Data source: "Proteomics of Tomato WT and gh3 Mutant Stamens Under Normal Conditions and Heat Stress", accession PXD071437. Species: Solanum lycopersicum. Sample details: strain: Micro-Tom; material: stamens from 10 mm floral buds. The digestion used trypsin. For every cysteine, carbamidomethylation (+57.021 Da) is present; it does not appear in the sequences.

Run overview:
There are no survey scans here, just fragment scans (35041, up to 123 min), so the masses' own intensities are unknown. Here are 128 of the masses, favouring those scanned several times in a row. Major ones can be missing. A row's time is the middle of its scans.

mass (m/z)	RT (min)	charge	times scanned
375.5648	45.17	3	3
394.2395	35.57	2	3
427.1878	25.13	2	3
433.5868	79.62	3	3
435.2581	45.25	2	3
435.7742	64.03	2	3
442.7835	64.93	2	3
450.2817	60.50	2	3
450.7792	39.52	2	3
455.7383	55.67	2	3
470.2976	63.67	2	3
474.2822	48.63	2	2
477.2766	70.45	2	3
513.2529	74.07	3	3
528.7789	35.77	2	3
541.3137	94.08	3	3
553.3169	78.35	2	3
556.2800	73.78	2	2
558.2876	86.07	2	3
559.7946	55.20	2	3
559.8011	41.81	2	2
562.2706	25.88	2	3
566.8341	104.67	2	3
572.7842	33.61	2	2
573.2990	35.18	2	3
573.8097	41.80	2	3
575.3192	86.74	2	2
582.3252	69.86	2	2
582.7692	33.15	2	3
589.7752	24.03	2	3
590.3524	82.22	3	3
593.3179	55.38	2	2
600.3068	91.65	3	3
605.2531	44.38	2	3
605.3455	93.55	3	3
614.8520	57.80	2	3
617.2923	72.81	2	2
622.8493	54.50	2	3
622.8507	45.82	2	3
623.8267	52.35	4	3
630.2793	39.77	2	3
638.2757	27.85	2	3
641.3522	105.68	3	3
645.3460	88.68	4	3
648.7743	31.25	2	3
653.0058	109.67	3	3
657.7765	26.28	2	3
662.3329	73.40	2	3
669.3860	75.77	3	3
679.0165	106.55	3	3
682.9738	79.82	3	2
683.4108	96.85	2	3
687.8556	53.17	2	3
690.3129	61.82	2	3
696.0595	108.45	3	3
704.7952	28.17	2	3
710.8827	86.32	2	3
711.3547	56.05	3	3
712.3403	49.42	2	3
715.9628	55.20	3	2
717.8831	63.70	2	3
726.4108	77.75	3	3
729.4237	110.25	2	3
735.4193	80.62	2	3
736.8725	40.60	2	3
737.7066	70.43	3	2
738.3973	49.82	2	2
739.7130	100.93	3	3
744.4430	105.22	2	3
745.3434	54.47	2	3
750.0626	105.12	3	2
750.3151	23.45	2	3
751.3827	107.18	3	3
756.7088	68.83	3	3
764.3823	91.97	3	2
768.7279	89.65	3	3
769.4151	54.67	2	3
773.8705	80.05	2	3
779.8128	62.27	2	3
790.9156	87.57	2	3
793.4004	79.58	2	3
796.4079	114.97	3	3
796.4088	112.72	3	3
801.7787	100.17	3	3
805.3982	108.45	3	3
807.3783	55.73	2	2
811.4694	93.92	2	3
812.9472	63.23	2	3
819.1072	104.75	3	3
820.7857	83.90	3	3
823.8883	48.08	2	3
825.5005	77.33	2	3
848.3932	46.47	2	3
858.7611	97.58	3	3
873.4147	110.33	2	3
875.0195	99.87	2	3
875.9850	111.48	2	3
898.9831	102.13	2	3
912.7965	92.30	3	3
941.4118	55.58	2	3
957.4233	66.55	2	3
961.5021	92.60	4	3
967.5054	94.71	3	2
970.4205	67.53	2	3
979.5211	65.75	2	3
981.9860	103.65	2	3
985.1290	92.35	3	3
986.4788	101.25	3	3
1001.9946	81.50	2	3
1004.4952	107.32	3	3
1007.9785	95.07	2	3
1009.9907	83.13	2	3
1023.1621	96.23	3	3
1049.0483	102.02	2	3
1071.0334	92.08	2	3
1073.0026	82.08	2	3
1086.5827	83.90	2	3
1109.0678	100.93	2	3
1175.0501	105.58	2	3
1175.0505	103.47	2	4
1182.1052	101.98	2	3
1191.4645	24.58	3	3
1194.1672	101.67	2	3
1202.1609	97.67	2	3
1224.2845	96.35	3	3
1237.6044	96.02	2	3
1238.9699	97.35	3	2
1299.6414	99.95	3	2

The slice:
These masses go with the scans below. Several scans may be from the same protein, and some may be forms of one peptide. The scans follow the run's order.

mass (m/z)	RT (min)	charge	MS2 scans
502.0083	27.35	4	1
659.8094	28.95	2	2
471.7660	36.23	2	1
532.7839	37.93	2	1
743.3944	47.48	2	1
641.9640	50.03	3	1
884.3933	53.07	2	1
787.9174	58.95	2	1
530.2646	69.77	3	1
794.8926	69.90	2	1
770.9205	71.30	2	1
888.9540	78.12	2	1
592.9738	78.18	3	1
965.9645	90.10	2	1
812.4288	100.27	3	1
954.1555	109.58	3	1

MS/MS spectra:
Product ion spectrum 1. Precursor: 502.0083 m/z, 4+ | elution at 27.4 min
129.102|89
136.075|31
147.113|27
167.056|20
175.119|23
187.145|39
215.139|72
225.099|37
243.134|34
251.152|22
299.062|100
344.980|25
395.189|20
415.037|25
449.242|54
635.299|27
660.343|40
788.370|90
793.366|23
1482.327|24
Ion assignments:
y1-18 129.102
y1 147.113
a2 215.139
b2 243.134
y6 635.299
y8 793.366
Suggested sequence: LETSKKDEPAIASGESQSK, probability 0.90
From: Uncharacterized protein (LOC101258335, A0A3Q7FDW1)

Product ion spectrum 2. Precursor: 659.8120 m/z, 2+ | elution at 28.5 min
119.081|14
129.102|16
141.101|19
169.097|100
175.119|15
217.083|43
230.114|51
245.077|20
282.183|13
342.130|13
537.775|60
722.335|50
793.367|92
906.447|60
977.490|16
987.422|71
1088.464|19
Ion assignments:
y1-18 129.102
int PA-28 141.101
int PA 169.097
a2 217.083
b2 245.077
int PAI 282.183
b3 342.130
y11^2 537.775
y7 722.335
y8 793.367
y9 906.447
y10 977.490
Suggested sequence: DEPAIASGESQSK, probability 0.90
From: Uncharacterized protein (LOC101258335, A0A3Q7FDW1)

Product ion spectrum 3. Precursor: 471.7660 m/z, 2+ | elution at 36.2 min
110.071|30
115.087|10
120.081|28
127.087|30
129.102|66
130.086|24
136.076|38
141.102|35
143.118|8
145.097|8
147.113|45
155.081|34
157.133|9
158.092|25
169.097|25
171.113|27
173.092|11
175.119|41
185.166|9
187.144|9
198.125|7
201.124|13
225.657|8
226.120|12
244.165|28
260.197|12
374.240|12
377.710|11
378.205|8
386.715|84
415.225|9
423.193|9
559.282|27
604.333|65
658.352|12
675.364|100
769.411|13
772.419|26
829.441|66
Ion assignments:
int GP-28 127.087
y1-18 129.102
y1-17 130.086
int PA-28 141.102
a2 143.118
int AT-28 145.097
y1 147.113
int GP 155.081
int PA 169.097
b2 171.113
int AT 173.092
int GPA 226.120
y2 260.197
y3 374.240
y7-18^2 377.710
y7-17^2 378.205
y7^2 386.715
y8^2 415.225
y5 604.333
y6 675.364
y7 772.419
y8 829.441
Suggested sequence: IGPATENLK, probability 0.99
From: Inositol-1-monophosphatase (A0A3Q7F153)

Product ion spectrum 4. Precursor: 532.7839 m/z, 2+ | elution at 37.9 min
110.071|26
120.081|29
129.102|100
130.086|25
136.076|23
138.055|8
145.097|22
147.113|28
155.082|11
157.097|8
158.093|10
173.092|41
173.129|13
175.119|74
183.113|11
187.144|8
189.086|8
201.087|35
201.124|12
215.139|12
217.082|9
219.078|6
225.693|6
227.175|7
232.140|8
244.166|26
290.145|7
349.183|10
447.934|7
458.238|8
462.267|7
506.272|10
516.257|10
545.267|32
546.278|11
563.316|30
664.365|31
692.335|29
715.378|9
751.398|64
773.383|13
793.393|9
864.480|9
Ion assignments:
y1-17 158.093
a2 173.092
y1 175.119
b2 201.087
y3 349.183
y4 462.267
y5 563.316
y6 664.365
y7 751.398
y8 864.480
Suggested sequence: EALSTTISSR, probability 0.99
From: Phosphoribosyl-AMP cyclohydrolase domain-containing protein (LOC101244621, A0A3Q7I9R7)

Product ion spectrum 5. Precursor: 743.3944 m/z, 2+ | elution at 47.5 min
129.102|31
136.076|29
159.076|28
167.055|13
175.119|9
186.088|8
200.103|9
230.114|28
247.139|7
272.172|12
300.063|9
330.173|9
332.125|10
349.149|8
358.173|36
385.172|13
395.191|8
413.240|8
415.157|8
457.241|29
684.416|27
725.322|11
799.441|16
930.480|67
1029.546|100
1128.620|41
Ion assignments:
b2 159.076
y1 175.119
int AQ 200.103
b3 230.114
y2 272.172
b4 358.173
b5 457.241
y6 684.416
y7 799.441
y8 930.480
y9 1029.546
y10 1128.620
Suggested sequence: TGAQVVMDAVNKPR, probability 0.99
From: Inositol-1-monophosphatase (A0A3Q7F153)

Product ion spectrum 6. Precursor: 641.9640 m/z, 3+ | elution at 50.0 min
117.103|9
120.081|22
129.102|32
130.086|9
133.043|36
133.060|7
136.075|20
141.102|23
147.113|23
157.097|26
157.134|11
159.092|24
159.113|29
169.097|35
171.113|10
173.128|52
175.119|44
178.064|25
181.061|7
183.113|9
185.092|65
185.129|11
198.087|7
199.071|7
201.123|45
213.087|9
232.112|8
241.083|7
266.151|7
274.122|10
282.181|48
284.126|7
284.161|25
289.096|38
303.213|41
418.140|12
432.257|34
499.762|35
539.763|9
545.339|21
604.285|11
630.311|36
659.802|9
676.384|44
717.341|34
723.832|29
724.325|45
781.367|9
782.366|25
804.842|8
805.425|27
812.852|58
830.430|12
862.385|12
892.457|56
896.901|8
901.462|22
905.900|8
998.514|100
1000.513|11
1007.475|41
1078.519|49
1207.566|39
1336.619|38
Ion assignments:
imm(C(cam)) 133.043
a2 173.128
y1 175.119
b2-18 183.113
b2 201.123
b3-18 282.181
int CQ 289.096
y2 303.213
int CQE 418.140
y3 432.257
y9^2 539.763
y4 545.339
y10^2 604.285
y11-18^2 659.802
y5 676.384
y12-18^2 723.832
y12-17^2 724.325
y6 805.425
y13^2 812.852
y14^2 862.385
y7 892.457
y15-18^2 896.901
y15^2 905.900
y8 1007.475
y9 1078.519
y10 1207.566
Suggested sequence: LSVCQEEADSEMIEKR, probability 0.99
From: Uncharacterized protein (LOC101258335, A0A3Q7FDW1)
Probably mixed in: SPVPALSPADAEK/2 at m/z 641.34, with y1 147.113, b2 185.092, b3 284.161, y6 630.311, y7 717.341, y8 830.430, y9 901.462, y10 998.514

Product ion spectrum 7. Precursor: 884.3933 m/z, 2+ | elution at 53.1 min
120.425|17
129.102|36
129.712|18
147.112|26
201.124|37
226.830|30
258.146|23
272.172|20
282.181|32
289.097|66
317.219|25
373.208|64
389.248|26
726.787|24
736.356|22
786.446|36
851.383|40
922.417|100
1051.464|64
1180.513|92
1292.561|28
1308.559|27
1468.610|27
Relative to scan 6, the neutral mass is about 156.10 Da lighter. The peaks in common include that scan's b2. Shifted by that mass: that scan's y2 to 147.112 (y1 here), y7 to 736.356 (y6 here), y8 to 851.383 (y7 here), y9 to 922.417 (y8 here), y10 to 1051.464 (y9 here).
Ion assignments:
y1-18 129.102
y1 147.112
b2 201.124
y2-18 258.146
b3-18 282.181
int CQ 289.097
y6 736.356
y7 851.383
y8 922.417
y9 1051.464
y10 1180.513
y11 1308.559
y12 1468.610
Suggested sequence: LSVCQEEADSEMIEK, probability 0.99
From: Uncharacterized protein (LOC101258335, A0A3Q7FDW1)

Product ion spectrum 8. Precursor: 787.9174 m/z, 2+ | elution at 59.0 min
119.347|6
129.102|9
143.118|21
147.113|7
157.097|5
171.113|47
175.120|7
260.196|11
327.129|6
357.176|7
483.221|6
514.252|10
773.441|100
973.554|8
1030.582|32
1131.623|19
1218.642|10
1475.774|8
Ion assignments:
y1-18 129.102
a2 143.118
y1 147.113
b2 171.113
y2 260.196
b4 357.176
int PSSEL 514.252
y7 773.441
y9 973.554
y10 1030.582
y11 1131.623
Suggested sequence: VAADSTGSIPSSELLK, probability 0.99
From: Inositol-1-monophosphatase (A0A3Q7F153)

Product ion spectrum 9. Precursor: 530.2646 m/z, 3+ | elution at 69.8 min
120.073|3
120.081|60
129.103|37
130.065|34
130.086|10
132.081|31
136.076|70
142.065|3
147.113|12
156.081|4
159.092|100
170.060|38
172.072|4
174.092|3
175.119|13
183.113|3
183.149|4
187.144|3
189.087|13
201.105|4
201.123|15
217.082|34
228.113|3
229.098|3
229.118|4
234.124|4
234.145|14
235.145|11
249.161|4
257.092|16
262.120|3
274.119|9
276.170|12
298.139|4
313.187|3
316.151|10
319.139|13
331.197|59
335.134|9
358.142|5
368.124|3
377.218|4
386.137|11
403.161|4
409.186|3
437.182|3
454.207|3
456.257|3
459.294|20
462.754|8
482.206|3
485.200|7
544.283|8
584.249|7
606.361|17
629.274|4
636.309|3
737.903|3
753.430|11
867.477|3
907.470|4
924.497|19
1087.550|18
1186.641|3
Ion assignments:
imm(F) 120.081
y1-18 129.103
y1-17 130.086
imm(Y) 136.076
y1 147.113
imm(W) 159.092
int GN 172.072
int SE-28 189.087
int EV-28 201.123
int SE 217.082
int EV 229.118
int NF-28 234.124
y2 234.145
int NF 262.120
b2 274.119
int FK 276.170
int SEV-18 298.139
y3-18 313.187
int SEV 316.151
int GNF 319.139
y3 331.197
int YGN 335.134
y6^2 377.218
b3 403.161
int NFF 409.186
y4 459.294
y8^2 462.754
int YGNF 482.206
y9^2 544.283
y5 606.361
y6 753.430
y7 867.477
y8-17 907.470
y8 924.497
y9 1087.550
y10 1186.641
Suggested sequence: WSEVYGNFFKPSK, probability 0.99
From: Uncharacterized protein (LOC101252256, A0A3Q7J365)

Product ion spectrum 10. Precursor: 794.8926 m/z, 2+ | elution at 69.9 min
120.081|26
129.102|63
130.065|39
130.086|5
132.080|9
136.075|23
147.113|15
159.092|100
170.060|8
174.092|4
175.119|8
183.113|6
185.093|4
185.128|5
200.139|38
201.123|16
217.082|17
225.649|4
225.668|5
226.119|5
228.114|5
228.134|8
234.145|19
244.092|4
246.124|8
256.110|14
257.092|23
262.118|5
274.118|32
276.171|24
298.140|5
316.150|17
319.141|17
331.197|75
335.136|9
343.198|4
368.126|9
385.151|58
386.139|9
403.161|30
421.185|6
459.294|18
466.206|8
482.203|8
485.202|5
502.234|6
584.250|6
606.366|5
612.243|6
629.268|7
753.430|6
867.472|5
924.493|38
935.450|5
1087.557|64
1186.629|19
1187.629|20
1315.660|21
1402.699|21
The same neutral mass as scan 9, at another charge and at about the same time. Recurring here: scan 9's y3, y4, y5, y6, y7, y8, y9 and y10.
Ion assignments:
imm(F) 120.081
y1-18 129.102
y1-17 130.086
imm(Y) 136.075
y1 147.113
imm(W) 159.092
int PS 185.093
int SE 217.082
y2 234.145
a2 246.124
b2-18 256.110
int NF 262.118
b2 274.118
int FK 276.171
int SEV-18 298.140
int SEV 316.150
int GNF 319.141
y3 331.197
int YGN 335.136
b3-18 385.151
b3 403.161
y4 459.294
int GNFF 466.206
int YGNF 482.203
b4 502.234
y5 606.366
y6 753.430
y7 867.472
y8 924.493
y9 1087.557
y10 1186.629
y10+i 1187.629
y11 1315.660
y12 1402.699
Suggested sequence: WSEVYGNFFKPSK, probability 0.99
From: Uncharacterized protein (LOC101252256, A0A3Q7J365)

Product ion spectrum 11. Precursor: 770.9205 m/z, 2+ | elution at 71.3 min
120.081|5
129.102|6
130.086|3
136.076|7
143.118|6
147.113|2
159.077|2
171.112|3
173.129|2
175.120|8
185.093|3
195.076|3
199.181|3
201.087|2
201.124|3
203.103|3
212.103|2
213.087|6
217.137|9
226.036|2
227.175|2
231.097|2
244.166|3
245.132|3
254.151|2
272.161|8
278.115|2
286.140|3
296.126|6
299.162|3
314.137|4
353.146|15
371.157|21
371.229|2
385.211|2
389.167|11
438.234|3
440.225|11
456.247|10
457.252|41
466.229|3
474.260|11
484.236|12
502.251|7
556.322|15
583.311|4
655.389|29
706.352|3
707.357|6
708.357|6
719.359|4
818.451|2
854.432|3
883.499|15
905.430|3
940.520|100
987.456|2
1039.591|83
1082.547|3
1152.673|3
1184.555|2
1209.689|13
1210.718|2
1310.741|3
Ion assignments:
int GI-28 143.118
int TG 159.077
int GI 171.112
y1 175.120
a2 203.103
int PN 212.103
b2-18 213.087
b2 231.097
int TGI-18 254.151
int TGI 272.161
int GLD 286.140
b3-18 314.137
b4-18 371.157
int TGIV 371.229
int VGLD 385.211
b4 389.167
y4-17 440.225
y4 457.252
b5-18 484.236
b5 502.251
y5 556.322
b6-18 583.311
y6 655.389
y8 883.499
y9 940.520
y10 1039.591
y11 1152.673
y12 1209.689
y13 1310.741
Suggested sequence: ETTGIVGLDVVPNAR, probability 0.99
From: Uncharacterized protein (LOC101258335, A0A3Q7FDW1)

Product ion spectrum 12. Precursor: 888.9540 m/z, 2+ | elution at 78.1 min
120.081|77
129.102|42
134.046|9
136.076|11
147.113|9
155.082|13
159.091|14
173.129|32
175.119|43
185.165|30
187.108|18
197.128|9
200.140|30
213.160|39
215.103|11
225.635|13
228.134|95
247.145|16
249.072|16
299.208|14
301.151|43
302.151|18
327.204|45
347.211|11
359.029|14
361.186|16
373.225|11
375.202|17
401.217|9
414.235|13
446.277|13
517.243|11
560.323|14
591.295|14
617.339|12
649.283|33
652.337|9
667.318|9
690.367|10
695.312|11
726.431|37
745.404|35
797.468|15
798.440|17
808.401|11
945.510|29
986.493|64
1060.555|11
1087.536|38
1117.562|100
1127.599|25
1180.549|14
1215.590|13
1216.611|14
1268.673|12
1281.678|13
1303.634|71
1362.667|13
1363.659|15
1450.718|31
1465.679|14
Ion assignments:
imm(F) 120.081
y1-18 129.102
imm(Y) 136.076
y1 147.113
imm(W) 159.091
int IV-28 185.165
a3 200.140
int IV 213.160
b3 228.134
int VF 247.145
a4 299.208
b4 327.204
y4 560.323
y5 617.339
y12^2 652.337
y7 745.404
y9 945.510
y10 1060.555
y11 1117.562
y12 1303.634
y13 1450.718
Suggested sequence: GGIVFWGDTVGAGHIYK, probability 0.99
From: Uncharacterized protein (LOC101252256, A0A3Q7J365)

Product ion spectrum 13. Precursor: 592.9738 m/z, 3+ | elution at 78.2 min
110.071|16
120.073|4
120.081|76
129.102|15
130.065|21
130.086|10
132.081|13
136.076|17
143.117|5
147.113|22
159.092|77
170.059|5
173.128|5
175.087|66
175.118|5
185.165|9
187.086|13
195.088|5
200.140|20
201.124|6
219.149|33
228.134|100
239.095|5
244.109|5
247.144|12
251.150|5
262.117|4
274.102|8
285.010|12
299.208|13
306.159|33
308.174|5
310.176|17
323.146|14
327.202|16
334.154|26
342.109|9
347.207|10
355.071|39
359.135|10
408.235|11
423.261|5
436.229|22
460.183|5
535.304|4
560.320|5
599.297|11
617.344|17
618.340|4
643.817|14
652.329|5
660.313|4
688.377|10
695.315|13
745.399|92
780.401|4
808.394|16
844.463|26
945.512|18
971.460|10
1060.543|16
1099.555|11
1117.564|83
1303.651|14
Same neutral mass as scan 12, at another charge and at about the same time. Recurring here: scan 12's y4, y5, y7, y9, y10, y11, y12 and y12^2.
Ion assignments:
imm(H) 110.071
imm(F) 120.081
y1-18 129.102
y1-17 130.086
imm(Y) 136.076
y1 147.113
imm(W) 159.092
int TV-28 173.128
int GH 195.088
a3 200.140
int TV 201.124
int VF-28 219.149
b3 228.134
int WG 244.109
int VF 247.144
int HI 251.150
int GDT 274.102
a4 299.208
int FW-28 306.159
int GHI 308.174
y2 310.176
int GAGH 323.146
b4 327.202
int FW 334.154
int WGD 359.135
y3 423.261
int WGDT 460.183
y4 560.320
y5 617.344
y12-17^2 643.817
y12^2 652.329
y6 688.377
y7 745.399
y8 844.463
y9 945.512
y10 1060.543
y11-18 1099.555
y11 1117.564
y12 1303.651
Suggested sequence: GGIVFWGDTVGAGHIYK, probability 0.99
From: Uncharacterized protein (LOC101252256, A0A3Q7J365)

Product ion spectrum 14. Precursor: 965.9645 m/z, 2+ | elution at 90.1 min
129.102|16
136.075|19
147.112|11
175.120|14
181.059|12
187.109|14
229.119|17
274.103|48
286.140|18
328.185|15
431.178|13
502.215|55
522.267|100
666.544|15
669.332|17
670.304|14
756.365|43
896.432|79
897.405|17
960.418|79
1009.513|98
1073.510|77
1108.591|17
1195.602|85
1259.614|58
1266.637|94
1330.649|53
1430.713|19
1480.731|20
Ion assignments:
imm(Y) 136.075
y1 175.120
int SV 187.109
int DL 229.119
b3 274.103
int DVA 286.140
int LDV 328.185
int SDLD 431.178
b5 502.215
y4 522.267
y5 669.332
y6 756.365
y8-64 896.432
y8 960.418
y9-64 1009.513
y9 1073.510
y11 1259.614
y12 1330.649
Suggested sequence: ASDLDVASVLGM(ox)SFPSYR, probability 0.99
From: Uncharacterized protein (LOC101252256, A0A3Q7J365)

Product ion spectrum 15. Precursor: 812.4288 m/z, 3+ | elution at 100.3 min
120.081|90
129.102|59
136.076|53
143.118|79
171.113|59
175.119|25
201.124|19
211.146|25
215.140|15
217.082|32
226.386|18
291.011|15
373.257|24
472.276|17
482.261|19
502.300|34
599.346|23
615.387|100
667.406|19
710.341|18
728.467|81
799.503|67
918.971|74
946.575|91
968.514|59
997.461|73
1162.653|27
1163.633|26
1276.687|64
Ion assignments:
imm(F) 120.081
a2 143.118
b2 171.113
y1 175.119
int VT 201.124
int LT 215.140
int TD 217.082
y3 373.257
b5-18 482.261
y4 502.300
b6 599.346
y5 615.387
y6 728.467
y7 799.503
y16^2 918.971
y8 946.575
y17^2 968.514
y10 1162.653
y11 1276.687
Suggested sequence: GLTDLVTDTDKNSEFAILEVVR, probability 0.99
From: Inositol-1-monophosphatase (A0A3Q7F153)

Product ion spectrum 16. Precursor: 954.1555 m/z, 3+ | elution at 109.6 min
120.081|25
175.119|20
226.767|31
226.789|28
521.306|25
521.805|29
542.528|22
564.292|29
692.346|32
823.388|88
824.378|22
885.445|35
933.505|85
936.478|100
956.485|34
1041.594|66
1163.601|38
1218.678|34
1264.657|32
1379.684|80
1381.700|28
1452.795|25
Ion assignments:
imm(F) 120.081
y1 175.119
y5 564.292
y6 692.346
y7 823.388
b8 885.445
y8 936.478
b9 956.485
y11 1163.601
y12 1264.657
y13 1379.684
Suggested sequence: WDDKGLAVAIAQNVDTGAVLMQGFANR, probability 0.90
From: Phosphoribosyl-AMP cyclohydrolase domain-containing protein (LOC101244621, A0A3Q7I9R7)

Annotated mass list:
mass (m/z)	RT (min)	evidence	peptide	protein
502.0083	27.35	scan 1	LETSKKDEPAIASGESQSK	Uncharacterized protein (A0A3Q7FDW1)
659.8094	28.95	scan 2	DEPAIASGESQSK	Uncharacterized protein (A0A3Q7FDW1)
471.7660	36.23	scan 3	IGPATENLK	Inositol-1-monophosphatase (A0A3Q7F153)
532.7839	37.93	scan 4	EALSTTISSR	Phosphoribosyl-AMP cyclohydrolase domain-containing protein (A0A3Q7I9R7)
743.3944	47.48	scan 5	TGAQVVMDAVNKPR	Inositol-1-monophosphatase (A0A3Q7F153)
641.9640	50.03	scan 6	LSVCQEEADSEMIEKR	Uncharacterized protein (A0A3Q7FDW1)
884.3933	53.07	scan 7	LSVCQEEADSEMIEK	Uncharacterized protein (A0A3Q7FDW1)
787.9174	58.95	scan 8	VAADSTGSIPSSELLK	Inositol-1-monophosphatase (A0A3Q7F153)
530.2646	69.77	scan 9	WSEVYGNFFKPSK	Uncharacterized protein (A0A3Q7J365)
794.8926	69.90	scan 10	WSEVYGNFFKPSK	Uncharacterized protein (A0A3Q7J365)
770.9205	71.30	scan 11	ETTGIVGLDVVPNAR	Uncharacterized protein (A0A3Q7FDW1)
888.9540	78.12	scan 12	GGIVFWGDTVGAGHIYK	Uncharacterized protein (A0A3Q7J365)
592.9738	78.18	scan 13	GGIVFWGDTVGAGHIYK	Uncharacterized protein (A0A3Q7J365)
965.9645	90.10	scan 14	ASDLDVASVLGM(ox)SFPSYR	Uncharacterized protein (A0A3Q7J365)
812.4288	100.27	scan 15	GLTDLVTDTDKNSEFAILEVVR	Inositol-1-monophosphatase (A0A3Q7F153)
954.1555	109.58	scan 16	WDDKGLAVAIAQNVDTGAVLMQGFANR	Phosphoribosyl-AMP cyclohydrolase domain-containing protein (A0A3Q7I9R7)

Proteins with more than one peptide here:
- Scans 1, 2, 6, 7 and 11: 5 peptides of Uncharacterized protein (LOC101258335, A0A3Q7FDW1). These scans cover residues 18-32, 67-82 and 156-174 of its 174 residues.
- Scans 3, 5, 8 and 15: 4 peptides of Inositol-1-monophosphatase (A0A3Q7F153). These scans cover residues 66-81, 89-102, 108-129 and 344-352 of its 371 residues.
- Scans 4 and 16: 2 peptides of Phosphoribosyl-AMP cyclohydrolase domain-containing protein (LOC101244621, A0A3Q7I9R7). These scans cover residues 60-96 of its 280 residues.
- Scans 9, 10, 12, 13 and 14: 3 peptides of Uncharacterized protein (LOC101252256, A0A3Q7J365). These scans cover residues 647-681 and 686-698 of its 724 residues.